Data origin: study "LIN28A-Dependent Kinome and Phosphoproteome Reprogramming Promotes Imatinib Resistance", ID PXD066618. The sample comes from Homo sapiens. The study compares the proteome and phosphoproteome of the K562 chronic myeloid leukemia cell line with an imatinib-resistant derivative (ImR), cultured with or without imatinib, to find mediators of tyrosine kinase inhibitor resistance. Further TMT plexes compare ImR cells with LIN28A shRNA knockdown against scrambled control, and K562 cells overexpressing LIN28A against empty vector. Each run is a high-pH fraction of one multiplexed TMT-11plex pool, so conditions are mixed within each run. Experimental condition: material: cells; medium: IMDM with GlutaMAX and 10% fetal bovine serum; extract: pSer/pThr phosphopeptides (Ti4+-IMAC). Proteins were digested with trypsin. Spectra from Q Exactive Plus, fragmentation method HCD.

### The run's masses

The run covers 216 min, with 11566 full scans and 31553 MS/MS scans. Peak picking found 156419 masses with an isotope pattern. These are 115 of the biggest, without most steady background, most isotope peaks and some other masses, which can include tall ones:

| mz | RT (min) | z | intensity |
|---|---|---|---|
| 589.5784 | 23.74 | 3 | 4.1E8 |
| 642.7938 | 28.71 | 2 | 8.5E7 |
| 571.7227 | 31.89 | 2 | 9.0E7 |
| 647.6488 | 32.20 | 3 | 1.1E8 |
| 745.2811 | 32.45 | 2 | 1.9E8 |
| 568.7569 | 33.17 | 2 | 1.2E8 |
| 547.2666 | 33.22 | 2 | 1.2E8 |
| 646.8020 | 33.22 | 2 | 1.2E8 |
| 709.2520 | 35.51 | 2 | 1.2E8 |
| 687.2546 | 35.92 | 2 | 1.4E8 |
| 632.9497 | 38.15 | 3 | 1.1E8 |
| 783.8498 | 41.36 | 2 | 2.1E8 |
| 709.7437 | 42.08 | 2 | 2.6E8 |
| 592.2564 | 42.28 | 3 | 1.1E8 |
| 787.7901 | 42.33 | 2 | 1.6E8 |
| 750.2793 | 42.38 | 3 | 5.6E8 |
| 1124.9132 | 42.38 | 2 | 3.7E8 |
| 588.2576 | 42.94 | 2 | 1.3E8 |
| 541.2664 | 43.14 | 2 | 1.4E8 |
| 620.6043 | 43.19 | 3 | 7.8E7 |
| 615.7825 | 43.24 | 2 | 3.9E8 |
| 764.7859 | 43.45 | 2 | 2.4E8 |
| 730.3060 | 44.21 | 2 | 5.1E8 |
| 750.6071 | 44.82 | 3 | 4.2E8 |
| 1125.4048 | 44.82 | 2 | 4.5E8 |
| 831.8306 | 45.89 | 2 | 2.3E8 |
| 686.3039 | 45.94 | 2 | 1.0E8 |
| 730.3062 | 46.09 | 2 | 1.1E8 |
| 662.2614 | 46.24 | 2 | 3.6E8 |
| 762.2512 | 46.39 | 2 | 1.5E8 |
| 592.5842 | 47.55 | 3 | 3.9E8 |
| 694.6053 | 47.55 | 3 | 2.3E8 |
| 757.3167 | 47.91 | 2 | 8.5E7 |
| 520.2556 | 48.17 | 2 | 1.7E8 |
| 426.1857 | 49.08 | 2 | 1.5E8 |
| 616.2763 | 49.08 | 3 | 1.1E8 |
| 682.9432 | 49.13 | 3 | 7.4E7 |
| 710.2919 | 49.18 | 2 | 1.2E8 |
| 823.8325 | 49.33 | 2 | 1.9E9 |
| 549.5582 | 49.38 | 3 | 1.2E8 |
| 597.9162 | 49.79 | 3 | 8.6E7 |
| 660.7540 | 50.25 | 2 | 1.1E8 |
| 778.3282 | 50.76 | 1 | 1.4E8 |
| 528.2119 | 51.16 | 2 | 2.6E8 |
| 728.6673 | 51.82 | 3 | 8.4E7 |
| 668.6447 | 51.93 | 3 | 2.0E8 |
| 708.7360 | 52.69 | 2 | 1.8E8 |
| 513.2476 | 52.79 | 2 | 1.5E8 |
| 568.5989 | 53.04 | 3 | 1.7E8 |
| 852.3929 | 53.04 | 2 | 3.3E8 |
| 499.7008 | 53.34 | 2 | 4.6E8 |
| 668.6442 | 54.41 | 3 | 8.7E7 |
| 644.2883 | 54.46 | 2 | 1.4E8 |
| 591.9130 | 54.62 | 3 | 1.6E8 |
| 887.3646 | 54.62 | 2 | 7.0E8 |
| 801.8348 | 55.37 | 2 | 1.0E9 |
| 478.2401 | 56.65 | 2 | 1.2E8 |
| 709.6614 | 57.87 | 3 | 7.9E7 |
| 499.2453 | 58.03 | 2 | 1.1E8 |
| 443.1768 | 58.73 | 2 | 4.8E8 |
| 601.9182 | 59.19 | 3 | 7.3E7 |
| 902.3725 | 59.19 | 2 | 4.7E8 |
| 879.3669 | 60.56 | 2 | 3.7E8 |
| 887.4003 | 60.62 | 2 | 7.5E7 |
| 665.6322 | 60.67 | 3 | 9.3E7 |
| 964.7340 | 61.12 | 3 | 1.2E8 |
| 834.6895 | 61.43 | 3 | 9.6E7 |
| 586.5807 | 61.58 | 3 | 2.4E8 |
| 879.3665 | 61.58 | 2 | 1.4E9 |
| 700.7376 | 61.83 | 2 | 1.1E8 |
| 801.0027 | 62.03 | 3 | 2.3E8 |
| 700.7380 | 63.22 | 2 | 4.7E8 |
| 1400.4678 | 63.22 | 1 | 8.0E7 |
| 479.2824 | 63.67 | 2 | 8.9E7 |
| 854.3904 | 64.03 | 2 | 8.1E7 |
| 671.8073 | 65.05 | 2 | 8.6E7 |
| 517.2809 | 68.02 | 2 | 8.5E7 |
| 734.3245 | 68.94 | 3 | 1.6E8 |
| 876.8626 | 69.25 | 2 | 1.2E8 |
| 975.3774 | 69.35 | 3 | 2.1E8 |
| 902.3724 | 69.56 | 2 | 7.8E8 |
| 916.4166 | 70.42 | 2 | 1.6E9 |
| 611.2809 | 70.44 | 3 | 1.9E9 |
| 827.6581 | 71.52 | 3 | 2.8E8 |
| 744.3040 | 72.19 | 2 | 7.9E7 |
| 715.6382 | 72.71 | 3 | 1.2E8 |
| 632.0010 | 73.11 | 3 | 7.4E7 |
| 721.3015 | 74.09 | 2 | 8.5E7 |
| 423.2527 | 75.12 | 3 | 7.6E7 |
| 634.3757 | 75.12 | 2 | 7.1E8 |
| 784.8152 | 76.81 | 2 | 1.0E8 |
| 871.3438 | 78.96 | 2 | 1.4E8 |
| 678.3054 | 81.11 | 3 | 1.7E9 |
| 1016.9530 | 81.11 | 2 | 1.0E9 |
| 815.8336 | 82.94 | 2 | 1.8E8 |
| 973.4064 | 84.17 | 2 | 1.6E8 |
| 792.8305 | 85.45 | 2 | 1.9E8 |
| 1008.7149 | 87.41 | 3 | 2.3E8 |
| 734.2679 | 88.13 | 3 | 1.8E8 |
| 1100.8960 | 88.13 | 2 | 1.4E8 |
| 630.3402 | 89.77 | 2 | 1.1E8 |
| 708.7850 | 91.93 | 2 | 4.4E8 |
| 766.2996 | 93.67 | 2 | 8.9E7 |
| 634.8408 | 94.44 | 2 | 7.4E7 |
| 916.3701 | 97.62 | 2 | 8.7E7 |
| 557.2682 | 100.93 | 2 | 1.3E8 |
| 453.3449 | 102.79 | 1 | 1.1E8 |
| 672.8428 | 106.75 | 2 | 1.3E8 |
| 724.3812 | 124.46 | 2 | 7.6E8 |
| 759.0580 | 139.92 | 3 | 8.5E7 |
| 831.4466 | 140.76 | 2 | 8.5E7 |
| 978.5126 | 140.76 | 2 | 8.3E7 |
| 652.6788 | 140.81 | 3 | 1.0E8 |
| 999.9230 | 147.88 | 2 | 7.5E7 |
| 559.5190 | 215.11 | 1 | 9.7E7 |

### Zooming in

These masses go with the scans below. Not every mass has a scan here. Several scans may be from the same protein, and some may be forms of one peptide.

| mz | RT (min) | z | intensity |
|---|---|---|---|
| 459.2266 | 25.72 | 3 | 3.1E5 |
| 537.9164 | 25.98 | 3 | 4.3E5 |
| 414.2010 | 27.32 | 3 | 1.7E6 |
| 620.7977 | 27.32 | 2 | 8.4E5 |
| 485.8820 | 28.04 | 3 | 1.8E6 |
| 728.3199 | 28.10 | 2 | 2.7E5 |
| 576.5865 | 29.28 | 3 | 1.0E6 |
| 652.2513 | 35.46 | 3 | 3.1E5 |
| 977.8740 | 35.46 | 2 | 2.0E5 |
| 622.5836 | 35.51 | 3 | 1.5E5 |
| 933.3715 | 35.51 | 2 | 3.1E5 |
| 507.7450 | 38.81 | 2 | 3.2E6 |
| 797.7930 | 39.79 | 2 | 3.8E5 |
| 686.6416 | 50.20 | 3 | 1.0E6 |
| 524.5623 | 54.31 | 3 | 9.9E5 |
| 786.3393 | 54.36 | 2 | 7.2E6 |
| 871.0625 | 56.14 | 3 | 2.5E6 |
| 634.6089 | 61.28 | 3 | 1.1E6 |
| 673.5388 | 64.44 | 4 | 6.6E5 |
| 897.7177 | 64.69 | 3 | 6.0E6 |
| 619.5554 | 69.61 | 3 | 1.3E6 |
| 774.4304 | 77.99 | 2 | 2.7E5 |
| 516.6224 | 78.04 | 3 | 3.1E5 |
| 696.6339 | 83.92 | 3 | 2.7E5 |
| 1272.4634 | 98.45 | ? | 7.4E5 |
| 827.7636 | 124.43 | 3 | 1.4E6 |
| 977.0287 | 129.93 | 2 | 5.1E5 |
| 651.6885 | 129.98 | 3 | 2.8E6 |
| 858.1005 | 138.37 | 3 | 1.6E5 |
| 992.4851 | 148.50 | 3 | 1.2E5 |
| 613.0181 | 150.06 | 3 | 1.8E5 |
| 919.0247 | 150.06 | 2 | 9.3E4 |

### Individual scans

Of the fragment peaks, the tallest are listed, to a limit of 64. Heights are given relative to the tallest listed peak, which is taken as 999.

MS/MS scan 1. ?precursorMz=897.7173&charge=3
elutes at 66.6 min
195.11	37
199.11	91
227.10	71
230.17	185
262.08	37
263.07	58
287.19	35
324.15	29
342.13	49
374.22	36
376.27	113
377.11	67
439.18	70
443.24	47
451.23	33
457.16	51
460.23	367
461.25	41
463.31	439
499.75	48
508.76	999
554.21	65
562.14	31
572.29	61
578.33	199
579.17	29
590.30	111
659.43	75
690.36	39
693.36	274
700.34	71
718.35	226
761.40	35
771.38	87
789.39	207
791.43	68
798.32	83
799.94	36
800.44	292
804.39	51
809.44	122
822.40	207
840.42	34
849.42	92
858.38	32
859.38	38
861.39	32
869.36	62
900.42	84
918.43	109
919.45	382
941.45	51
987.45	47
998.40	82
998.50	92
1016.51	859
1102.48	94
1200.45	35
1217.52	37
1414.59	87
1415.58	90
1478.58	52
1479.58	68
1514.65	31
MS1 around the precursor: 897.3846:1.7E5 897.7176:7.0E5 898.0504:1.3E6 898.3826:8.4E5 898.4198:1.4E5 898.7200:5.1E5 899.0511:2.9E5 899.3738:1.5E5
Plausible peptides:
#1 [TMT6plex]-GSSEQAES[Phospho]DNM[Oxidation]DVPPEDDSK[TMT6plex] 0.98
Fragment ions: {"y1": 376.27, "y2": 463.31, "y3": 578.33, "y4": 693.36, "y5": 822.40, "y6": 919.45, "y6^2": 460.23, "y7": 1016.51, "y7^2": 508.76, "b1": 287.19, "b2": 374.22, "b3": 461.25, "b4": 590.30, "b5": 718.35, "b6": 789.39, "b7": 918.43, "b9": 1200.45, "y5-H2O": 804.39, "y6-H2O^2": 451.23, "y7-H2O": 998.50, "y7-H2O^2": 499.75, "b3-H2O": 443.24, "b4-H2O": 572.29, "b5-H2O": 700.34, "b6-H2O": 771.38, "b7-H2O": 900.42, "b8-H3PO4": 987.45, "b9-H3PO4": 1102.48, "b12-H3PO4": 1478.58, "a5": 690.36, "a6": 761.40, "PP internal": 195.11, "PE-CO internal": 199.11, "PE internal": 227.10, "NM[Oxidation] internal": 262.08, "M[Oxidation]D internal": 263.07, "PPE internal": 324.15, "PED internal": 342.13, "DNM[Oxidation] internal": 377.11, "PPED internal": 439.18, "PEDD internal": 457.16, "PPEDD internal": 554.21, "intact tag": 230.17, "b12-H3PO4 13C": 1479.58}

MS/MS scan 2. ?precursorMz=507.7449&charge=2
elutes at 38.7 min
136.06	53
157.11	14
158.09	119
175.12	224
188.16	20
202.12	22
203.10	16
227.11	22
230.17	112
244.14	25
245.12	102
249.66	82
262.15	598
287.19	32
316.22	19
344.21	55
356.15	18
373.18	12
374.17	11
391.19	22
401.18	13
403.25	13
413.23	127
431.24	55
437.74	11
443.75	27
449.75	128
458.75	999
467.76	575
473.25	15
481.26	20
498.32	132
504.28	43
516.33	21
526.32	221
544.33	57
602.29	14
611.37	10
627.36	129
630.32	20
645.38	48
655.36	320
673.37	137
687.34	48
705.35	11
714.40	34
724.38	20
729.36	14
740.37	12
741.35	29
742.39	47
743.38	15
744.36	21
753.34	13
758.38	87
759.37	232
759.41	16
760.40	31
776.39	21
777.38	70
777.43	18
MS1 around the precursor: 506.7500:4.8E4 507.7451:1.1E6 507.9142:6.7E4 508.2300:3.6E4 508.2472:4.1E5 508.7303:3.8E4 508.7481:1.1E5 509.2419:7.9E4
Plausible peptides:
#1 [TMT6plex]-GGS[Phospho]LESR 0.99
Fragment ions: {"y1": 175.12, "y2": 262.15, "y3": 391.19, "y4": 504.28, "b1": 287.19, "b2": 344.21, "b5": 753.34, "y1-H2O": 157.11, "y1-NH3": 158.09, "y2-H2O": 244.14, "y2-NH3": 245.12, "y3-H2O": 373.18, "y3-NH3": 374.17, "y6-H3PO4": 630.32, "b3-H3PO4": 413.23, "b4-H3PO4": 526.32, "b5-H3PO4": 655.36, "b6-H3PO4": 742.39, "a2": 316.22, "p-H3PO4^2": 458.75, "intact tag": 230.17}

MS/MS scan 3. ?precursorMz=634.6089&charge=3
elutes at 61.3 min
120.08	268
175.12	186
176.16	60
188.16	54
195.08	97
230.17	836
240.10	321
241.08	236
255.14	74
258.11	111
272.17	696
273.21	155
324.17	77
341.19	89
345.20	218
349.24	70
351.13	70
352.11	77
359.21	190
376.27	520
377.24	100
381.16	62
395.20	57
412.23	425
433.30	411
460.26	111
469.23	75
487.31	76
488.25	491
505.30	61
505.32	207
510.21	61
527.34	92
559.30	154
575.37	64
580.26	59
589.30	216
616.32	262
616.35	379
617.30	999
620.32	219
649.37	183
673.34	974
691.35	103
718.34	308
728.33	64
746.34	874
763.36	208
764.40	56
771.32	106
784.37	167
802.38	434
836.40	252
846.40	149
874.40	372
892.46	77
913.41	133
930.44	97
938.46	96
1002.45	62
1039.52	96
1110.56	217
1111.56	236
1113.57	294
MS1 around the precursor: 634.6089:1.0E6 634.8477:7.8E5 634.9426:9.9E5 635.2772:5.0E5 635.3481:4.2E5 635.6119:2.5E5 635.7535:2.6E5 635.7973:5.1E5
Plausible peptides:
#1 [TMT6plex]-EEEEQQEGGFAS[Phospho]PR 0.99
Fragment ions: {"y1": 175.12, "y2": 272.17, "y4": 510.21, "y7": 771.32, "b1": 359.21, "b2": 488.25, "b3": 617.30, "b4": 746.34, "b5": 874.40, "b6": 1002.45, "y2-NH3": 255.14, "y3-H3PO4": 341.19, "y4-H3PO4": 412.23, "y5-H3PO4": 559.30, "y6-H3PO4": 616.32, "y7-H3PO4": 673.34, "y8-H3PO4": 802.38, "y9-H3PO4": 930.44, "b4-H2O": 728.33, "a2": 460.26, "a3": 589.30, "a4": 718.34, "a5": 846.40, "EQ-H2O internal": 240.10, "EQ internal": 258.11, "immonium F": 120.08, "intact tag": 230.17}
Probable co-eluting peptide: [TMT6plex]-FQDTDGK[TMT6plex]/2 at m/z 634.85, with y1 376.27, y2 433.30, b2 505.30, b3 620.32, y4 649.37, y5 764.40, b5 836.40, y6 892.46

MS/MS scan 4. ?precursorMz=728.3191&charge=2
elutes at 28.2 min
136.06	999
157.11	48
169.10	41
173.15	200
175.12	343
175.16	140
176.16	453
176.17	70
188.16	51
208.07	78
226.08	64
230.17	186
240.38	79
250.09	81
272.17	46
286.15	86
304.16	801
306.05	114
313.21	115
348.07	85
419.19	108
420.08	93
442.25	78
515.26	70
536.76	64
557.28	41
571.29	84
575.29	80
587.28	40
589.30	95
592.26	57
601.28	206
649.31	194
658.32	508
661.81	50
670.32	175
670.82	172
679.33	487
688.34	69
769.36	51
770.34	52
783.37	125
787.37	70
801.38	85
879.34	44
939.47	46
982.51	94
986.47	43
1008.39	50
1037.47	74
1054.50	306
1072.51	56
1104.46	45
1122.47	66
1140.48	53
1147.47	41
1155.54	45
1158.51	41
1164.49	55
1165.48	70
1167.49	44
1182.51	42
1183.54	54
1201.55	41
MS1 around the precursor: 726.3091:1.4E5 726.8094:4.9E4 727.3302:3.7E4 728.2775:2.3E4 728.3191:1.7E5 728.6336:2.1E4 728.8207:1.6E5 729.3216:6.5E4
Plausible peptides:
#1 [TMT6plex]-T[Phospho]EEPDRDER 0.99
Fragment ions: {"y1": 175.12, "y2": 304.16, "y3": 419.19, "y4": 575.29, "y6": 787.37, "y1-H2O": 157.11, "y2-H2O": 286.15, "y4-H2O": 557.28, "y6-H2O": 769.36, "y6-NH3": 770.34, "b2-H3PO4": 442.25, "b3-H3PO4": 571.29, "b5-H3PO4": 783.37, "b6-H3PO4": 939.47, "b7-H3PO4": 1054.50, "b8-H3PO4": 1183.54, "p-H3PO4^2": 679.33, "intact tag": 230.17}

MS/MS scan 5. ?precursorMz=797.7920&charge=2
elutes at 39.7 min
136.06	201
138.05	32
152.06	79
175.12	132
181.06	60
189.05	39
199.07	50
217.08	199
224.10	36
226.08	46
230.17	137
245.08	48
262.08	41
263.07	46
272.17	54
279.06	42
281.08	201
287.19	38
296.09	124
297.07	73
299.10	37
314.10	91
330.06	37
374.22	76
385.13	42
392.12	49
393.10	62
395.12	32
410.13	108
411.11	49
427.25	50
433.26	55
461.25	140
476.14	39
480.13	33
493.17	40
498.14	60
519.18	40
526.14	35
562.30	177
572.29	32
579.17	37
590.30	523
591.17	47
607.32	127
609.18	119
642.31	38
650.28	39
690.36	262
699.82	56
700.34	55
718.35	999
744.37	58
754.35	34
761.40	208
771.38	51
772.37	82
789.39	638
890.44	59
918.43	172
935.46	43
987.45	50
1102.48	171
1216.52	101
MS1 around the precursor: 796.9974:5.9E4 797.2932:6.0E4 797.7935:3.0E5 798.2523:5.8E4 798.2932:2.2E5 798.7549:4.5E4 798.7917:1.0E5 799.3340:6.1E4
Against scan 1, the neutral mass is about 1096.56 Da lighter. Shared peaks include that scan's b1, b2, b3, b4, b5, b6 and b7.
Plausible peptides:
#1 [TMT6plex]-GSSEQAES[Phospho]DNM[Oxidation]D 0.99
Fragment ions: {"y2": 281.08, "y3": 395.12, "b1": 287.19, "b2": 374.22, "b3": 461.25, "b4": 590.30, "b5": 718.35, "b6": 789.39, "b7": 918.43, "y2-CH4SO": 217.08, "y2-H2O": 263.07, "y5-H3PO4": 579.17, "b4-H2O": 572.29, "b5-H2O": 700.34, "b6-H2O": 771.38, "b6-NH3": 772.37, "b8-H3PO4": 987.45, "b9-H3PO4": 1102.48, "b10-H3PO4": 1216.52, "a3": 433.26, "a4": 562.30, "a5": 690.36, "a6": 761.40, "a7": 890.44, "NM[Oxidation] internal": 262.08, "intact tag": 230.17}

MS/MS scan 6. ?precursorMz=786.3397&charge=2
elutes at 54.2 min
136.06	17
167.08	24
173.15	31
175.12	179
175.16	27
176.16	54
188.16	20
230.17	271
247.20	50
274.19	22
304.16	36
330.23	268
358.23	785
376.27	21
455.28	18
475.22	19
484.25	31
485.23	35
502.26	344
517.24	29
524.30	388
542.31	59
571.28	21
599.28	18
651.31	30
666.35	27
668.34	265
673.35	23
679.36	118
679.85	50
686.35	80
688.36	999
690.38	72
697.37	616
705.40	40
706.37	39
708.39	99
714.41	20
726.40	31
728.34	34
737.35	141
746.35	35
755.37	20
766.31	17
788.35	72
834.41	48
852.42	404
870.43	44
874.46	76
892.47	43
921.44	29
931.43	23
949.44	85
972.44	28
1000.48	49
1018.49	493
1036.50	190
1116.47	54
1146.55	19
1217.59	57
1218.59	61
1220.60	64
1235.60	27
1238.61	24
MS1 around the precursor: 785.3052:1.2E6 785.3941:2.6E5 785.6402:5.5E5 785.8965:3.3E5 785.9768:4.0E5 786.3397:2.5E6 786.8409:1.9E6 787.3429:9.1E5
Plausible peptides:
#1 [TMT6plex]-QPS[Phospho]PSPS[Phospho]PTER 0.95
Fragment ions: {"y1": 175.12, "y2": 304.16, "y4": 502.26, "y6": 766.31, "b1": 358.23, "b2": 455.28, "y4-H2O": 484.25, "y4-NH3": 485.23, "y5-H3PO4": 571.28, "y6-H3PO4": 668.34, "y7-H3PO4": 755.37, "y8-H3PO4": 852.42, "y10-H3PO4": 1116.47, "b3-H3PO4": 524.30, "b5-H3PO4": 708.39, "b5-H2O": 788.35, "b7-H3PO4": 972.44, "a1": 330.23, "p-H3PO4^2": 737.35, "intact tag": 230.17}

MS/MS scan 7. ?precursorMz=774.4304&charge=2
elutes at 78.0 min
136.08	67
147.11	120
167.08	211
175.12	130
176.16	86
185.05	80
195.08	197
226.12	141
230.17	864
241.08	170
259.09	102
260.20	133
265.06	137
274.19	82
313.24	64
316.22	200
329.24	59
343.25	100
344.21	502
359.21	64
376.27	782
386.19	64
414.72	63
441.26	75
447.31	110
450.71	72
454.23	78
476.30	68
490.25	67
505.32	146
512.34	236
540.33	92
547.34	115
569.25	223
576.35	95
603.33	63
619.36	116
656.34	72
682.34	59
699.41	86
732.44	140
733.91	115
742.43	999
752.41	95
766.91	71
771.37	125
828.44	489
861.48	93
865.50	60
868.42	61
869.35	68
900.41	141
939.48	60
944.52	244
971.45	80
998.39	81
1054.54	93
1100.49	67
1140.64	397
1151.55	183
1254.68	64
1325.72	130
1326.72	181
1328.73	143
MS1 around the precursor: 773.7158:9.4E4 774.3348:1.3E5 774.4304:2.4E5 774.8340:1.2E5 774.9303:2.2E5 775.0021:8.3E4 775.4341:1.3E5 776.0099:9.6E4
Plausible peptides:
#1 [TMT6plex]-NPVM[Oxidation]ELNEK[TMT6plex] 0.99
Fragment ions: {"y1": 376.27, "y2": 505.32, "y3": 619.36, "y4": 732.44, "y5": 861.48, "b1": 344.21, "b2": 441.26, "b3": 540.33, "y6-CH4SO": 944.52, "y8-CH4SO": 1140.64, "b5-CH4SO": 752.41, "b6-CH4SO": 865.50, "a1": 316.22, "a3": 512.34, "p-CH4SO^2": 742.43, "intact tag": 230.17}

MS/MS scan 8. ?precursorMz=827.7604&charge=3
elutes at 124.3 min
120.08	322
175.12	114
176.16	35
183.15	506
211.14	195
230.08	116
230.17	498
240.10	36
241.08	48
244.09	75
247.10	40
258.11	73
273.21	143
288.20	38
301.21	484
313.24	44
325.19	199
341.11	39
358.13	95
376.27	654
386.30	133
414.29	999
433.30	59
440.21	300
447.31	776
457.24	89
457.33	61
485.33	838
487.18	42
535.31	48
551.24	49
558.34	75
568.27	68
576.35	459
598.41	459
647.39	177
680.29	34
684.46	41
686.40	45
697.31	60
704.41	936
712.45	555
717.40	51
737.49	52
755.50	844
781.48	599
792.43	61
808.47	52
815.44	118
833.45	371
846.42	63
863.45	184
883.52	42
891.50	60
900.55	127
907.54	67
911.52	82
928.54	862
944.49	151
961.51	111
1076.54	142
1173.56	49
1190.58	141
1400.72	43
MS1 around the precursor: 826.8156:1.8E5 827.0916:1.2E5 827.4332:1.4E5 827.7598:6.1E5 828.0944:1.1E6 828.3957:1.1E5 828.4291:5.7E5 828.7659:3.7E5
Plausible peptides:
#1 [TMT6plex]-ALALNC[Trioxidation]FAPINDQEGAEAK[TMT6plex] 0.90
Fragment ions: {"y1": 376.27, "y2": 447.31, "y3": 576.35, "y4": 647.39, "y5": 704.41, "y6": 833.45, "y7": 961.51, "y8": 1076.54, "y9": 1190.58, "y11": 1400.72, "b1": 301.21, "b2": 414.29, "b3": 485.33, "b4": 598.41, "b5": 712.45, "b6": 863.45, "y3-H2O": 558.34, "y5-H2O": 686.40, "y6-H2O": 815.44, "y7-NH3": 944.49, "y9-NH3": 1173.56, "b6-NH3": 846.42, "a1": 273.21, "a2": 386.30, "a3": 457.33, "a5": 684.46, "PI-CO internal": 183.15, "PI internal": 211.14, "ND internal": 230.08, "QE-H2O internal": 240.10, "DQ internal": 244.09, "QE internal": 258.11, "PIN internal": 325.19, "NDQ internal": 358.13, "PIND internal": 440.21, "NDQE internal": 487.18, "PINDQ internal": 568.27, "PINDQE internal": 697.31, "immonium F": 120.08, "intact tag": 230.17}

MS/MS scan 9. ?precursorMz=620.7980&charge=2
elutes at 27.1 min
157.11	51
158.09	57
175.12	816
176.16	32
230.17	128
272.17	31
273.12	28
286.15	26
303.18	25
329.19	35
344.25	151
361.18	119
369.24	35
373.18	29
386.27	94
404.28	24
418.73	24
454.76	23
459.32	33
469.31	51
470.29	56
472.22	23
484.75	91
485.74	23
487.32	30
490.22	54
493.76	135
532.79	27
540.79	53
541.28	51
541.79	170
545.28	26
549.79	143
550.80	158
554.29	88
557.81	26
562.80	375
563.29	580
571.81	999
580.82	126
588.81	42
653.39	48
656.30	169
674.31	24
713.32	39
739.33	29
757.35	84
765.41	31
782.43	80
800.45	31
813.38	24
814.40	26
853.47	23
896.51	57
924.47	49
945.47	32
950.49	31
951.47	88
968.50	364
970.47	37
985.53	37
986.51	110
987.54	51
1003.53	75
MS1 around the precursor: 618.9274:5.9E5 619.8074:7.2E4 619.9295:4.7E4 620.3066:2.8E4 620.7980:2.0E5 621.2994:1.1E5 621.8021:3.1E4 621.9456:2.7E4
Plausible peptides:
#1 [TMT6plex]-RTPS[Phospho]EADR 0.95
#2 [TMT6plex]-RT[Phospho]PSEADR 0.05
Fragment ions, assuming the first: {"y1": 175.12, "y3": 361.18, "y4": 490.22, "b1": 386.27, "b2": 487.32, "y1-H2O": 157.11, "y1-NH3": 158.09, "y2-NH3": 273.12, "y4-H2O": 472.22, "y6-H3PO4": 656.30, "y7-H3PO4": 757.35, "b2-H2O": 469.31, "b2-NH3": 470.29, "b4-H3PO4": 653.39, "b5-H3PO4": 782.43, "b6-H3PO4": 853.47, "b7-H3PO4": 968.50, "b7-H3PO4^2": 484.75, "a2": 459.32, "p-H3PO4^2": 571.81, "intact tag": 230.17}

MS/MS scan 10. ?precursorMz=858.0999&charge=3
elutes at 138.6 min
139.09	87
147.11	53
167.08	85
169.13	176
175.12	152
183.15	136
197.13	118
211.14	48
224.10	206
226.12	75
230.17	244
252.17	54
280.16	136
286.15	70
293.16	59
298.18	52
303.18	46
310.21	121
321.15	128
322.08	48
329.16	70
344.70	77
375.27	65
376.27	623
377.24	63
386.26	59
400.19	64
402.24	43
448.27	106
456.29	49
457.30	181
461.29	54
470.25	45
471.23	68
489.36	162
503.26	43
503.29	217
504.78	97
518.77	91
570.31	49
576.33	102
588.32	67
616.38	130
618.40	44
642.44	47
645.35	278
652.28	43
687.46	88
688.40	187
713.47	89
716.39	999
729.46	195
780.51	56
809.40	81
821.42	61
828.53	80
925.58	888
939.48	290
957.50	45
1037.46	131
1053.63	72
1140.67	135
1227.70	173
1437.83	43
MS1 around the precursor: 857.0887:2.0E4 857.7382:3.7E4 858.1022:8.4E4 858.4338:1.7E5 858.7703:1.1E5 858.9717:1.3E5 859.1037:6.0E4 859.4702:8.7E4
Plausible peptides:
#1 [TMT6plex]-FAQS[Phospho]APGS[Phospho]PLSSQPVLITVQR 0.99
Fragment ions: {"y1": 175.12, "y2": 303.18, "y3": 402.24, "y4": 503.29, "y5": 616.38, "y6": 729.46, "y7": 828.53, "y8": 925.58, "y9": 1053.63, "y10": 1140.67, "y11": 1227.70, "y13": 1437.83, "b1": 377.24, "b2": 448.27, "b3": 576.33, "y2-NH3": 286.15, "b4-H3PO4": 645.35, "b5-H3PO4": 716.39, "b8-H3PO4": 1037.46, "PV-CO internal": 169.13, "PL-CO internal": 183.15, "PV internal": 197.13, "PL internal": 211.14, "QP internal": 226.12, "PLS-H2O internal": 280.16, "PLS internal": 298.18, "PVL internal": 310.21, "PGS[Phospho] internal": 322.08, "intact tag": 230.17}

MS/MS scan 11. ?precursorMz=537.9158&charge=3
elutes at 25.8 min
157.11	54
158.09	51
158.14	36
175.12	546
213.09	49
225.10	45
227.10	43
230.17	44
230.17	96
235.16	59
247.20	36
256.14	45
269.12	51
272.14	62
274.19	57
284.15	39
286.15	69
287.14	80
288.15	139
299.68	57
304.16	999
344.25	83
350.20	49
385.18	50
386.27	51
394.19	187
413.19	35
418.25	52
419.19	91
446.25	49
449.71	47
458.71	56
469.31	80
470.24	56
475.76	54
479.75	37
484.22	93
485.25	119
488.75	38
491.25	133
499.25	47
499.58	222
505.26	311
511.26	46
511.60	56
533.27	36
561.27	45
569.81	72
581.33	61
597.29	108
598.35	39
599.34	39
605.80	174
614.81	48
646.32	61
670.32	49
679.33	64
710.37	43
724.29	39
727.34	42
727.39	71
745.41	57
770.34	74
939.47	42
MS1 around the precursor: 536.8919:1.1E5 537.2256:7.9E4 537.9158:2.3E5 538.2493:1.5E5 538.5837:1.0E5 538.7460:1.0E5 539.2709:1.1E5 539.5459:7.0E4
Relative to scan 4, the neutral mass is about 156.10 Da heavier. Shared peaks include scan 4's y1, y2 and y3.
Plausible peptides:
#1 [TMT6plex]-RT[Phospho]EEPDRDER 0.99
Fragment ions: {"y1": 175.12, "y2": 304.16, "y3": 419.19, "y4^2": 288.15, "y6^2": 394.19, "y7^2": 458.71, "b1": 386.27, "b2^2": 284.15, "b4^2": 413.19, "y1-H2O": 157.11, "y1-NH3": 158.09, "y2-H2O": 286.15, "y2-NH3": 287.14, "y6-NH3": 770.34, "y6-H2O^2": 385.18, "y7-H2O^2": 449.71, "b2-H3PO4": 469.31, "b2-H3PO4^2": 235.16, "b3-H3PO4": 598.35, "b3-H3PO4^2": 299.68, "b4-H3PO4": 727.39, "b6-H3PO4": 939.47, "b6-H3PO4^2": 470.24, "b8-H3PO4^2": 605.80, "b9-H3PO4^2": 670.32, "p-H3PO4^3": 505.26, "PD internal": 213.09, "EP internal": 227.10, "DR internal": 272.14, "PDRD internal": 484.22, "intact tag": 230.17}

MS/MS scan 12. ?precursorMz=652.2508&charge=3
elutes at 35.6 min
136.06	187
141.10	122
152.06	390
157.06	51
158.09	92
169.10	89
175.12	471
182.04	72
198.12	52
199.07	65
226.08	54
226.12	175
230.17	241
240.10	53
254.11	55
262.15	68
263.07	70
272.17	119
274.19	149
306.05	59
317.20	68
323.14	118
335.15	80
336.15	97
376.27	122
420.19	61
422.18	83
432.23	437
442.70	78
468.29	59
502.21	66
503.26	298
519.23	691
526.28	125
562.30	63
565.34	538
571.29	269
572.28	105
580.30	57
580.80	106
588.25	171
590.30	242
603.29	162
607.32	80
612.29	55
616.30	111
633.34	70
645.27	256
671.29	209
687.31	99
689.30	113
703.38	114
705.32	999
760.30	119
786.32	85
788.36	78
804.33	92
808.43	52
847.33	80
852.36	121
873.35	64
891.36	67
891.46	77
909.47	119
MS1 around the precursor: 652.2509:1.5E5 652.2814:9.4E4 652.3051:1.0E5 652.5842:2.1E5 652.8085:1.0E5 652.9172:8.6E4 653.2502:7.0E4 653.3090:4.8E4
Plausible peptides:
#1 [TMT6plex]-SDASDM[Oxidation]NSDTS[Phospho]PSC[Carbamidomethyl]R 0.95
Fragment ions: {"y1": 175.12, "y2": 335.15, "y3": 422.18, "y4": 519.23, "b1": 317.20, "b2": 432.23, "b3": 503.26, "b4": 590.30, "b5": 705.32, "b6": 852.36, "y1-NH3": 158.09, "y4-NH3": 502.21, "y5-H3PO4": 588.25, "y6-H3PO4": 689.30, "y7-H3PO4": 804.33, "y8-H3PO4": 891.36, "b4-H2O": 572.28, "b5-H2O": 687.31, "b6-CH4SO": 788.36, "a4": 562.30, "DM[Oxidation] internal": 263.07, "intact tag": 230.17}

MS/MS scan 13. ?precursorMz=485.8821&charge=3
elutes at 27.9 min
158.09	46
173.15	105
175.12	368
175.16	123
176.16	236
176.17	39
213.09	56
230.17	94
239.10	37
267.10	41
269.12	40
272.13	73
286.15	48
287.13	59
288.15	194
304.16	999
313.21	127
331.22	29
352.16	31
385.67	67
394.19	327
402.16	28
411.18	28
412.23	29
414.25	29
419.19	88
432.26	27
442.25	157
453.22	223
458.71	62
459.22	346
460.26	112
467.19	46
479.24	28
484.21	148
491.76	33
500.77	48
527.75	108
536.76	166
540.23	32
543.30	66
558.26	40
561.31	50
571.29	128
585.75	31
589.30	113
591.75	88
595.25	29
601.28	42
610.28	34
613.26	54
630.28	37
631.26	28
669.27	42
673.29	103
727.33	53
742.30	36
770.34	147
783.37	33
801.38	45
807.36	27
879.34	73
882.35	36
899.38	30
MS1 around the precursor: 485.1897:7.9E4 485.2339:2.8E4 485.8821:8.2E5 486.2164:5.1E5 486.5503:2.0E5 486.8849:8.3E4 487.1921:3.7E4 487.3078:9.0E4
Same neutral mass as scan 4, in a different charge state and at about the same time. The peaks in common include scan 4's y1, y2 and y3.
Plausible peptides:
#1 [TMT6plex]-T[Phospho]EEPDRDER 0.99
Fragment ions: {"y1": 175.12, "y2": 304.16, "y3": 419.19, "y4^2": 288.15, "y6^2": 394.19, "y7^2": 458.71, "b1": 411.18, "b2": 540.23, "b3": 669.27, "y1-NH3": 158.09, "y2-H2O": 286.15, "y2-NH3": 287.13, "y3-NH3": 402.16, "y4-NH3": 558.26, "y5-NH3": 673.29, "y6-NH3": 770.34, "y6-NH3^2": 385.67, "y7-NH3": 899.38, "b2-H3PO4": 442.25, "b3-H3PO4": 571.29, "b5-H3PO4": 783.37, "b7-H3PO4^2": 527.75, "p-H3PO4^3": 453.22, "PD internal": 213.09, "DR internal": 272.13, "PDRD internal": 484.21, "PDRDE internal": 613.26, "intact tag": 230.17}

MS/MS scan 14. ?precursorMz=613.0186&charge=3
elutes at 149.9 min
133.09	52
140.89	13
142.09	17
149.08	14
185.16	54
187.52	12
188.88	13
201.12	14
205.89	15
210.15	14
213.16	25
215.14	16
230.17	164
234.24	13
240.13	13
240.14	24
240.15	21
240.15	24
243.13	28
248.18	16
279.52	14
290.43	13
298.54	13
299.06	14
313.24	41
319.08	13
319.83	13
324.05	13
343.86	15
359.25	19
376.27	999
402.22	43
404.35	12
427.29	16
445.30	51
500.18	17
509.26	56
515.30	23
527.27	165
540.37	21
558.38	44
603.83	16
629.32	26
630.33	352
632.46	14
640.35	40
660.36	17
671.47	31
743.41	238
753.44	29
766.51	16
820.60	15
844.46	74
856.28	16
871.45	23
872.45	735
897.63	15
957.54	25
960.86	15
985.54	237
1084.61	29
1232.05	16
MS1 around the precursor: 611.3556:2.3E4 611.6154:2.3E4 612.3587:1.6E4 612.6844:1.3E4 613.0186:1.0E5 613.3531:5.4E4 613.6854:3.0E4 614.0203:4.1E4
Plausible peptides:
#1 [TMT6plex]-GDLDLELVLLC[Trioxidation]K[TMT6plex] 0.90
Fragment ions: {"y1": 376.27, "y2": 527.27, "y3": 640.35, "y4": 753.44, "b2": 402.22, "b3": 515.30, "b4": 630.33, "b5": 743.41, "b6": 872.45, "b7": 985.54, "b8": 1084.61, "y1-NH3": 359.25, "y2-H2O": 509.26, "a6": 844.46, "a7": 957.54, "LV-CO internal": 185.16, "LV internal": 213.16, "LE-CO internal": 215.14, "LE internal": 243.13, "intact tag": 230.17}

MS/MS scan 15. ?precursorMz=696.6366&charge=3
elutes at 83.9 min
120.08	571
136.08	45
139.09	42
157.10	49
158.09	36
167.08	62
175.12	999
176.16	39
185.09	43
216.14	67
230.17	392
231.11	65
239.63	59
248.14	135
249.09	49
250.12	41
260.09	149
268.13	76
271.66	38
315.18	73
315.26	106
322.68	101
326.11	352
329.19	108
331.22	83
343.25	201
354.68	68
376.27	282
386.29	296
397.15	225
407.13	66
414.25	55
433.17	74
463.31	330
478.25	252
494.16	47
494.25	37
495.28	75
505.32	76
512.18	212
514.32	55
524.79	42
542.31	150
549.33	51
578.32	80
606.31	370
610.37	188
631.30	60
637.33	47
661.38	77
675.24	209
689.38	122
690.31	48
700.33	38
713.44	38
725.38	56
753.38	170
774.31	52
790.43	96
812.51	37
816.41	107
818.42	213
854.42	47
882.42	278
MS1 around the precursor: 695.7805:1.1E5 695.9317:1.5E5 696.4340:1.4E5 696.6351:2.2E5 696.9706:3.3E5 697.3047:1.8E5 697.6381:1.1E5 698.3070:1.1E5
Plausible peptides:
#1 [TMT6plex]-TM[Oxidation]ES[Phospho]REM[Oxidation]DC[Carbamidomethyl]YLRR 0.30
#2 something else 0.70
Fragment ions: {"y1": 175.12, "y6": 882.42, "b1": 331.22, "b2": 478.25, "y1-NH3": 158.09, "b2-CH4SO": 414.25, "immonium Y": 136.08, "intact tag": 230.17}

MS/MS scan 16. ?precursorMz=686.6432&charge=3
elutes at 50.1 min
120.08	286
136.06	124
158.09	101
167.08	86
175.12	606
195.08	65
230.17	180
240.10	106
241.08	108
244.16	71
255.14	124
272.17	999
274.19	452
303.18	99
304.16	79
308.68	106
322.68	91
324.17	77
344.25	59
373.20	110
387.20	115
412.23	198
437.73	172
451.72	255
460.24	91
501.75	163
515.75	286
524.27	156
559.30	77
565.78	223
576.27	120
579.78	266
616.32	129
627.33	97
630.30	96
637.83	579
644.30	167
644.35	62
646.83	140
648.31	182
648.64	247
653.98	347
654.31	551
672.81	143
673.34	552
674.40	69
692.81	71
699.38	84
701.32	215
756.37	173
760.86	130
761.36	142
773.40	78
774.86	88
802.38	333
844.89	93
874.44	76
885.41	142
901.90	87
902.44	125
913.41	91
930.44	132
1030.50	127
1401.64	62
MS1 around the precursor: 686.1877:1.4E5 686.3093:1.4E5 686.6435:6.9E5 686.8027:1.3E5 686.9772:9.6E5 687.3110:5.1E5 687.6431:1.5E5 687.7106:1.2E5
Against scan 3, the neutral mass is about 156.10 Da heavier. The peaks in common include scan 3's y1 and y2. Moved by the same mass: that scan's b2 to 644.35 (b3 here), b3 to 773.40 (b4 here), b4 to 902.44 (b5 here), b5 to 1030.50 (b6 here).
Plausible peptides:
#1 [TMT6plex]-REEEEQQEGGFAS[Phospho]PR 0.99
Fragment ions: {"y1": 175.12, "y2": 272.17, "b3": 644.35, "b3^2": 322.68, "b4": 773.40, "b4^2": 387.20, "b5": 902.44, "b5^2": 451.72, "b6": 1030.50, "b6^2": 515.75, "b7^2": 579.78, "b8^2": 644.30, "b9^2": 672.81, "b10": 1401.64, "b10^2": 701.32, "b11^2": 774.86, "y1-NH3": 158.09, "y2-NH3": 255.14, "y4-H3PO4": 412.23, "y5-H3PO4": 559.30, "y6-H3PO4": 616.32, "y7-H3PO4": 673.34, "y8-H3PO4": 802.38, "y9-H3PO4": 930.44, "b3-NH3": 627.33, "b4-NH3": 756.37, "b5-NH3": 885.41, "b10-NH3^2": 692.81, "b13-H3PO4^2": 844.89, "a5": 874.44, "p-H3PO4^3": 653.98, "immonium F": 120.08, "intact tag": 230.17, "p-H3PO4^3 13C": 654.31}

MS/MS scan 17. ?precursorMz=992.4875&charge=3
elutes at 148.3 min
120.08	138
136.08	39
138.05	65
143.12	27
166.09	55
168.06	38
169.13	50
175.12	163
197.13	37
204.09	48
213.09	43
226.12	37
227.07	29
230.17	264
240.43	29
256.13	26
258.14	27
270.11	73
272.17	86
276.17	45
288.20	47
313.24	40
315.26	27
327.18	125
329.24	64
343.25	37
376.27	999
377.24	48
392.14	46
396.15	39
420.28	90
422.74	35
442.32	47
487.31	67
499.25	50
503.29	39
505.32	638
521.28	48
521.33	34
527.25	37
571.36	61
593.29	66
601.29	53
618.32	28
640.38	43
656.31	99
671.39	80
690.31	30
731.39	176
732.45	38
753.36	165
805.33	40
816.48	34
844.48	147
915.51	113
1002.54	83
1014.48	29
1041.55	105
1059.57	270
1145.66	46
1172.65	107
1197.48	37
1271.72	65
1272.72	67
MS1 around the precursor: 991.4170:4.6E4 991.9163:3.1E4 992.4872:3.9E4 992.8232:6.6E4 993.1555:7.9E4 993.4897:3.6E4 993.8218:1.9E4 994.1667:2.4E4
Plausible peptides:
#1 [TMT6plex]-VLEC[Carbamidomethyl]LASGIVM[Oxidation]PDGSGIYDPC[Trioxidation]EK[TMT6plex] 0.90
Fragment ions: {"y1": 376.27, "y2": 505.32, "y3": 656.31, "y4": 753.36, "b1": 329.24, "b2": 442.32, "b3": 571.36, "b4": 731.39, "b5": 844.48, "b6": 915.51, "b7": 1002.54, "b8": 1059.57, "b9": 1172.65, "b10": 1271.72, "y2-H2O": 487.31, "b8-H2O": 1041.55, "a5": 816.48, "PD internal": 213.09, "SGI internal": 258.14, "PDG internal": 270.11, "PDGSGI internal": 527.25, "immonium Y": 136.08, "intact tag": 230.17, "b10 13C": 1272.72}

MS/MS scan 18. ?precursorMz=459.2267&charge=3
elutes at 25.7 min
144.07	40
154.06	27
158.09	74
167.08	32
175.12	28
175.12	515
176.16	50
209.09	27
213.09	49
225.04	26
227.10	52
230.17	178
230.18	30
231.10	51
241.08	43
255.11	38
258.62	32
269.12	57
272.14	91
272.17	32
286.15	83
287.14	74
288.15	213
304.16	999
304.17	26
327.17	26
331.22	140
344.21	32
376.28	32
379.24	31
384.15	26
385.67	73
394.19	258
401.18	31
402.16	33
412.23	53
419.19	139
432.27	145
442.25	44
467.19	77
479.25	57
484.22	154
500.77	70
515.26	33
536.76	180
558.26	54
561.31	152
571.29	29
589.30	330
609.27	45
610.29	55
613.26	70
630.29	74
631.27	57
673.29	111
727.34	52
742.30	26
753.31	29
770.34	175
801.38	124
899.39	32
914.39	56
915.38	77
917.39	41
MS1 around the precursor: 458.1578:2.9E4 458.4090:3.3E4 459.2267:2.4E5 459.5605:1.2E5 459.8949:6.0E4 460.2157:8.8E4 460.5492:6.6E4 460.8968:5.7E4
Against scan 4, the neutral mass is about 79.97 Da lighter. Shared peaks include that scan's y1, y2 and y3.
Plausible peptides:
#1 [TMT6plex]-TEEPDRDER 0.99
Fragment ions: {"y1": 175.12, "y2": 304.16, "y3": 419.19, "y4^2": 288.15, "y6^2": 394.19, "b1": 331.22, "b3": 589.30, "b5": 801.38, "b6^2": 479.25, "b7^2": 536.76, "y1-NH3": 158.09, "y2-H2O": 286.15, "y2-NH3": 287.14, "y3-H2O": 401.18, "y3-NH3": 402.16, "y4-NH3": 558.26, "y5-NH3": 673.29, "y6-NH3": 770.34, "y6-NH3^2": 385.67, "y7-NH3": 899.39, "b2-H2O": 442.25, "b3-H2O": 571.29, "a2": 432.27, "a3": 561.31, "EP-H2O internal": 209.09, "PD internal": 213.09, "EP internal": 227.10, "DR internal": 272.14, "PDRD internal": 484.22, "PDRDE internal": 613.26, "intact tag": 230.17}

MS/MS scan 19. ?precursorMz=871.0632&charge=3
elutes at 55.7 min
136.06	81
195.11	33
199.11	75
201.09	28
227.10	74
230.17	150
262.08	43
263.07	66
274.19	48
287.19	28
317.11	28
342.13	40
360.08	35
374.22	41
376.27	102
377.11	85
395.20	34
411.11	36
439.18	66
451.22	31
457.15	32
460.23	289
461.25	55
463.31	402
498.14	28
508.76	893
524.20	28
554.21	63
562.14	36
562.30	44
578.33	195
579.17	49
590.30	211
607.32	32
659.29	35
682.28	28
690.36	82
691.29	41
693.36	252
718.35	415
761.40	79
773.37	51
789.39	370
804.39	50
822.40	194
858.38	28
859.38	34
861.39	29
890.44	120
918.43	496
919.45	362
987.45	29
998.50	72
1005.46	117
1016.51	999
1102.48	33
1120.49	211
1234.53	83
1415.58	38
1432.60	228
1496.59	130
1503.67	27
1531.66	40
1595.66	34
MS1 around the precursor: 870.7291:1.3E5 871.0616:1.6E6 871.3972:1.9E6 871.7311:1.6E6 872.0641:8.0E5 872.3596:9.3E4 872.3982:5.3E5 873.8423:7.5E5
Relative to scan 1, this peptide measures about 79.96 Da lighter. The peaks in common include that scan's y2, y3, y4, y5, y6, y6^2, y7 and y7^2. Moved by the same mass: scan 1's b9 to 1120.49.
Plausible peptides:
#1 [TMT6plex]-GSSEQAESDNM[Oxidation]DVPPEDDSK[TMT6plex] 0.99
Fragment ions: {"y1": 376.27, "y2": 463.31, "y3": 578.33, "y4": 693.36, "y5": 822.40, "y6": 919.45, "y6^2": 460.23, "y7": 1016.51, "y7^2": 508.76, "b1": 287.19, "b2": 374.22, "b3": 461.25, "b4": 590.30, "b5": 718.35, "b6": 789.39, "b7": 918.43, "b8": 1005.46, "b9": 1120.49, "b10": 1234.53, "b12": 1496.59, "b13": 1595.66, "y5-H2O": 804.39, "y6-H2O^2": 451.22, "y7-H2O": 998.50, "b8-H2O": 987.45, "b9-H2O": 1102.48, "b12-CH4SO": 1432.60, "b13-CH4SO": 1531.66, "a4": 562.30, "a5": 690.36, "a6": 761.40, "a7": 890.44, "PP internal": 195.11, "PE-CO internal": 199.11, "AE internal": 201.09, "PE internal": 227.10, "NM[Oxidation] internal": 262.08, "M[Oxidation]D internal": 263.07, "SDN internal": 317.11, "PED internal": 342.13, "DNM[Oxidation] internal": 377.11, "PPED internal": 439.18, "PEDD internal": 457.15, "PPEDD internal": 554.21, "intact tag": 230.17}

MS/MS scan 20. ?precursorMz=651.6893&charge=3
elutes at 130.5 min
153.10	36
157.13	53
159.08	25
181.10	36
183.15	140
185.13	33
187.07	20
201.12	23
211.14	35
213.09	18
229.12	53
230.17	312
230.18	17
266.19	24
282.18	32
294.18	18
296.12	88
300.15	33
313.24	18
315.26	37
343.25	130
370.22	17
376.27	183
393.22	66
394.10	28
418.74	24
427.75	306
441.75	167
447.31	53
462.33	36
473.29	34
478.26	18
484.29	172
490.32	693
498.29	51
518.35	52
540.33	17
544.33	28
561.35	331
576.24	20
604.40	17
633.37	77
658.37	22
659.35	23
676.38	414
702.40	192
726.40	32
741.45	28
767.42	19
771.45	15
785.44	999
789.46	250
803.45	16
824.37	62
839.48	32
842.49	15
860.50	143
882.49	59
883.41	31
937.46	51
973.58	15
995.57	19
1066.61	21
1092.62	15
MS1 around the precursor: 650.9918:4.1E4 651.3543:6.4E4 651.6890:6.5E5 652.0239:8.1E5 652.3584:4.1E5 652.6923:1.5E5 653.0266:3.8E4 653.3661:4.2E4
Plausible peptides:
#1 [TMT6plex]-LFPDT[Phospho]PLALDANK[TMT6plex] 0.95
Fragment ions: {"y1": 376.27, "y3": 561.35, "y4": 676.38, "y5": 789.46, "y6": 860.50, "y7": 973.58, "b1": 343.25, "b2": 490.32, "b4": 702.40, "b5": 883.41, "y2-NH3": 473.29, "y3-NH3": 544.33, "y4-H2O": 658.37, "y4-NH3": 659.35, "y5-H2O": 771.45, "y6-H2O": 842.49, "b5-H3PO4": 785.44, "b6-H3PO4": 882.49, "b7-H3PO4": 995.57, "b8-H3PO4": 1066.61, "a1": 315.26, "a2": 462.33, "LA-CO internal": 157.13, "DA-CO internal": 159.08, "PL-CO internal": 183.15, "LA internal": 185.13, "DA internal": 187.07, "LD-CO internal": 201.12, "PL internal": 211.14, "PD internal": 213.09, "LD internal": 229.12, "PLA internal": 282.18, "ALD internal": 300.15, "PDT[Phospho] internal": 394.10, "intact tag": 230.17}

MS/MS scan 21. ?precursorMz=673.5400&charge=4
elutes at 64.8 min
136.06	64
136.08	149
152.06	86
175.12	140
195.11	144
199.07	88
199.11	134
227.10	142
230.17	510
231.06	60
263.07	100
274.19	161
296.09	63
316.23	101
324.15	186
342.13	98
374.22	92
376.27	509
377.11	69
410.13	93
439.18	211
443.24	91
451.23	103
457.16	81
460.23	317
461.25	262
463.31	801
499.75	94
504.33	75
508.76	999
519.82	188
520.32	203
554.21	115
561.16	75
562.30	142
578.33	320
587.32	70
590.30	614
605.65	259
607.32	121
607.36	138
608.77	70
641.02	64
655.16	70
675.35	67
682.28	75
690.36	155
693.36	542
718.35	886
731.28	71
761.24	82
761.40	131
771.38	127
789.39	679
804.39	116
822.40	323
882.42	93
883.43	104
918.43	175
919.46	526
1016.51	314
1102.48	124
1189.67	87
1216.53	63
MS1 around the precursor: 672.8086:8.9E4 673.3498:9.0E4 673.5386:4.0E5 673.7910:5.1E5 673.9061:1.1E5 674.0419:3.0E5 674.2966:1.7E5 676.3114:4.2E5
Same neutral mass as scan 1, in a different charge state, but 2 min earlier. Recurring here: that scan's y2, y3, y4, y5, y6, y6^2, y7 and y7^2.
Plausible peptides:
#1 [TMT6plex]-GSSEQAES[Phospho]DNM[Oxidation]DVPPEDDSK[TMT6plex] 0.99
Fragment ions: {"y1": 376.27, "y2": 463.31, "y3": 578.33, "y4": 693.36, "y5": 822.40, "y6": 919.46, "y6^2": 460.23, "y7": 1016.51, "y7^2": 508.76, "b2": 374.22, "b3": 461.25, "b4": 590.30, "b5": 718.35, "b6": 789.39, "b7": 918.43, "y4-H2O": 675.35, "y5-H2O": 804.39, "y6-H2O^2": 451.23, "y7-H2O^2": 499.75, "b3-H2O": 443.24, "b6-H2O": 771.38, "b9-H3PO4": 1102.48, "b10-H3PO4": 1216.53, "a4": 562.30, "a5": 690.36, "a6": 761.40, "PP internal": 195.11, "PE-CO internal": 199.11, "PE internal": 227.10, "DD internal": 231.06, "M[Oxidation]D internal": 263.07, "PPE internal": 324.15, "PED internal": 342.13, "DNM[Oxidation] internal": 377.11, "PPED internal": 439.18, "PEDD internal": 457.16, "PPEDD internal": 554.21, "intact tag": 230.17}

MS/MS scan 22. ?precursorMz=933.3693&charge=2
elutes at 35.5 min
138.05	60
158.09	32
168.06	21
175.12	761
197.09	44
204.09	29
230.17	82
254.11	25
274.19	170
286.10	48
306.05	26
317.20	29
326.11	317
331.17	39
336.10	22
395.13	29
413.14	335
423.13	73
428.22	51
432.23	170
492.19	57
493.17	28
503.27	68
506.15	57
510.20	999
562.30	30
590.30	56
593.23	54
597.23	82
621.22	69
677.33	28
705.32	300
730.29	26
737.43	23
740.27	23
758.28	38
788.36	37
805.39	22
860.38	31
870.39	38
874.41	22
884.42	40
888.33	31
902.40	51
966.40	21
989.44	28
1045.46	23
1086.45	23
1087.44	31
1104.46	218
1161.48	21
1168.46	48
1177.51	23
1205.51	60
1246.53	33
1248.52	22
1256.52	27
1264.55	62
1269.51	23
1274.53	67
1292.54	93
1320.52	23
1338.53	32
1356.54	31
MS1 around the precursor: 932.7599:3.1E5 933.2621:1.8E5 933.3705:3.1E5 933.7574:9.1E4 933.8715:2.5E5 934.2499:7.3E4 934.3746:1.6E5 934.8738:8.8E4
Against scan 12, this peptide measures about 89.01 Da lighter. The peaks in common include scan 12's b1, b2, b3, b4, b5 and y1.
Plausible peptides:
#1 [TMT6plex]-SDASDM[Oxidation]NSDTSPSC[Trioxidation]R 0.90
Fragment ions: {"y1": 175.12, "y2": 326.11, "y3": 413.14, "y4": 510.20, "y5": 597.23, "b1": 317.20, "b2": 432.23, "b3": 503.27, "b4": 590.30, "b5": 705.32, "b7": 966.40, "b9": 1168.46, "b10": 1269.51, "b11": 1356.54, "y1-NH3": 158.09, "y3-H2O": 395.13, "y4-H2O": 492.19, "y4-NH3": 493.17, "b6-CH4SO": 788.36, "b7-CH4SO": 902.40, "b8-CH4SO": 989.44, "b9-CH4SO": 1104.46, "b10-CH4SO": 1205.51, "b11-CH4SO": 1292.54, "b11-H2O": 1338.53, "a4": 562.30, "a5": 677.33, "intact tag": 230.17}

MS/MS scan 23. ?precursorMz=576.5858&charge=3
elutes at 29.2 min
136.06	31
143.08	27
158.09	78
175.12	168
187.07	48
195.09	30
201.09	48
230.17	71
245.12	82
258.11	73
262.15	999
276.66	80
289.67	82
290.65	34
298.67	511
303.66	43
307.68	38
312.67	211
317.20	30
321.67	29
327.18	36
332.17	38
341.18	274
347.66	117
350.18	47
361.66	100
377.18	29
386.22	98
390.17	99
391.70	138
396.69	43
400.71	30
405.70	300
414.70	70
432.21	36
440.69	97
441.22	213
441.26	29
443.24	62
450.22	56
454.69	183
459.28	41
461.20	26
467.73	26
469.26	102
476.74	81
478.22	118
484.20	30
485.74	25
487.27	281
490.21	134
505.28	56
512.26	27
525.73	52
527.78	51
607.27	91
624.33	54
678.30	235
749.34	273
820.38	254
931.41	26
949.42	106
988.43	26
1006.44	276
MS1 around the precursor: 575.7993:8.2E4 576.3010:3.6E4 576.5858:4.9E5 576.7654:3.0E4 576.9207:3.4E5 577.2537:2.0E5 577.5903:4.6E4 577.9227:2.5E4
Plausible peptides:
#1 [TMT6plex]-SS[Phospho]THGEAAAETDSR 0.80
#2 [TMT6plex]-S[Phospho]STHGEAAAETDSR 0.15
Fragment ions, assuming the first: {"y1": 175.12, "y2": 262.15, "y3": 377.18, "y4": 478.22, "y5": 607.27, "y6": 678.30, "y7": 749.34, "y8": 820.38, "y9": 949.42, "y10": 1006.44, "b1": 317.20, "b2": 484.20, "b4^2": 361.66, "b5^2": 390.17, "b6^2": 454.69, "b7^2": 490.21, "b8^2": 525.73, "y1-NH3": 158.09, "y2-NH3": 245.12, "y4-NH3": 461.20, "y9-H2O": 931.41, "y10-H2O": 988.43, "b2-H3PO4": 386.22, "b3-H3PO4": 487.27, "b4-H3PO4": 624.33, "b4-H3PO4^2": 312.67, "b5-H3PO4^2": 341.18, "b6-H3PO4^2": 405.70, "b7-H3PO4^2": 441.22, "b8-H3PO4^2": 476.74, "b9-H3PO4^2": 512.26, "AA internal": 143.08, "GE internal": 187.07, "HG internal": 195.09, "EA internal": 201.09, "GEA internal": 258.11, "intact tag": 230.17}

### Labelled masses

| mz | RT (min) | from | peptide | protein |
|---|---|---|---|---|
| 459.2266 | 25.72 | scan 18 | [TMT6plex]-TEEPDRDER | LUC7L3 |
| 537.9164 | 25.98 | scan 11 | [TMT6plex]-RT[Phospho]EEPDRDER | LUC7L3 |
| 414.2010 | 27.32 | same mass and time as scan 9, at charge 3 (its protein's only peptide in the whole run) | [TMT6plex]-RTPS[Phospho]EADR (site uncertain) | NUMB (rests on one peptide) |
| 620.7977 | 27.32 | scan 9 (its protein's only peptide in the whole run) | [TMT6plex]-RTPS[Phospho]EADR (site uncertain) | NUMB (rests on one peptide) |
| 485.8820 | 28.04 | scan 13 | [TMT6plex]-T[Phospho]EEPDRDER | LUC7L3 |
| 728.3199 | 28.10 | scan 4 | [TMT6plex]-T[Phospho]EEPDRDER | LUC7L3 |
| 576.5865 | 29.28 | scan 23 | [TMT6plex]-SS[Phospho]THGEAAAETDSR (site uncertain) | UHRF1 |
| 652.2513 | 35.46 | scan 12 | [TMT6plex]-SDASDM[Oxidation]NSDTS[Phospho]PSC[Carbamidomethyl]R | PROSER2 |
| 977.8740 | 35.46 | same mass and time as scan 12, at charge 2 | [TMT6plex]-SDASDM[Oxidation]NSDTS[Phospho]PSC[Carbamidomethyl]R | PROSER2 |
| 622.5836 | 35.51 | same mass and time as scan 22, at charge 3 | [TMT6plex]-SDASDM[Oxidation]NSDTSPSC[Trioxidation]R | PROSER2 |
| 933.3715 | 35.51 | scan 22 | [TMT6plex]-SDASDM[Oxidation]NSDTSPSC[Trioxidation]R | PROSER2 |
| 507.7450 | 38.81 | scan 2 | [TMT6plex]-GGS[Phospho]LESR | PROSER2 |
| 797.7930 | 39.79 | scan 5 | [TMT6plex]-GSSEQAES[Phospho]DNM[Oxidation]D | ILF3 |
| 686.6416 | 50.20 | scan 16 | [TMT6plex]-REEEEQQEGGFAS[Phospho]PR | UHRF1 |
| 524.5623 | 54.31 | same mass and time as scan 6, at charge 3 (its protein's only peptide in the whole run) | [TMT6plex]-QPS[Phospho]PSPS[Phospho]PTER | PML (rests on one peptide) |
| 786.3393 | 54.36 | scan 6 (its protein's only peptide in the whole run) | [TMT6plex]-QPS[Phospho]PSPS[Phospho]PTER | PML (rests on one peptide) |
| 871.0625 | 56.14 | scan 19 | [TMT6plex]-GSSEQAESDNM[Oxidation]DVPPEDDSK[TMT6plex] | ILF3 |
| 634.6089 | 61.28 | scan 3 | [TMT6plex]-EEEEQQEGGFAS[Phospho]PR | UHRF1 |
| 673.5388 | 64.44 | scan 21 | [TMT6plex]-GSSEQAES[Phospho]DNM[Oxidation]DVPPEDDSK[TMT6plex] | ILF3 |
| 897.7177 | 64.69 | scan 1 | [TMT6plex]-GSSEQAES[Phospho]DNM[Oxidation]DVPPEDDSK[TMT6plex] | ILF3 |
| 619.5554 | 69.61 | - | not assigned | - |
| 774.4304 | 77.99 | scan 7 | [TMT6plex]-NPVM[Oxidation]ELNEK[TMT6plex] | ILF3 (or a close relative) |
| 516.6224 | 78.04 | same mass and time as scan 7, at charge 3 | [TMT6plex]-NPVM[Oxidation]ELNEK[TMT6plex] | ILF3 (or a close relative) |
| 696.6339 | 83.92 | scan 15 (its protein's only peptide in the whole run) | [TMT6plex]-TM[Oxidation]ES[Phospho]REM[Oxidation]DC[Carbamidomethyl]YLRR (only a guess) | INKA2, if the peptide is right (rests on one peptide) |
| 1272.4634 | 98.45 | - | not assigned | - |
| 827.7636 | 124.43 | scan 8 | [TMT6plex]-ALALNC[Trioxidation]FAPINDQEGAEAK[TMT6plex] | UHRF1 |
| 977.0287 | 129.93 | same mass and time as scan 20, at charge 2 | [TMT6plex]-LFPDT[Phospho]PLALDANK[TMT6plex] | ILF3 |
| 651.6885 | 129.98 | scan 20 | [TMT6plex]-LFPDT[Phospho]PLALDANK[TMT6plex] | ILF3 |
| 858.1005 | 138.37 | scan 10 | [TMT6plex]-FAQS[Phospho]APGS[Phospho]PLSSQPVLITVQR | FOXK2 |
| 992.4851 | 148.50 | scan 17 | [TMT6plex]-VLEC[Carbamidomethyl]LASGIVM[Oxidation]PDGSGIYDPC[Trioxidation]EK[TMT6plex] | ILF3 |
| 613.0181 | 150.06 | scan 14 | [TMT6plex]-GDLDLELVLLC[Trioxidation]K[TMT6plex] | ILF3 |
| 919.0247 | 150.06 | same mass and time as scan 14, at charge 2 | [TMT6plex]-GDLDLELVLLC[Trioxidation]K[TMT6plex] | ILF3 |

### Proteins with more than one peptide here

- Scans 1, 5, 7, 14, 17, 19, 20 and 21: 6 peptides of Interleukin enhancer-binding factor 3 (ILF3, Q12906). These scans cover residues 55-74, 106-117, 275-297, 527-535 and 588-600 of its 894 residues. 1 of the peptides could also come from a close relative.
- Scans 2, 12 and 22: 2 peptides of Proline and serine-rich protein 2 (PROSER2, Q86WR7). These scans cover residues 8-22 and 29-35 of its 435 residues.
- Scans 3, 8, 16 and 23: 4 peptides of E3 ubiquitin-protein ligase UHRF1 (UHRF1, Q96T88). These scans cover residues 107-120, 507-525 and 627-641 of its 793 residues.
- Scans 4, 11, 13 and 18: 2 peptides of Luc7-like protein 3 (LUC7L3, O95232). These scans cover residues 237-246 of its 432 residues.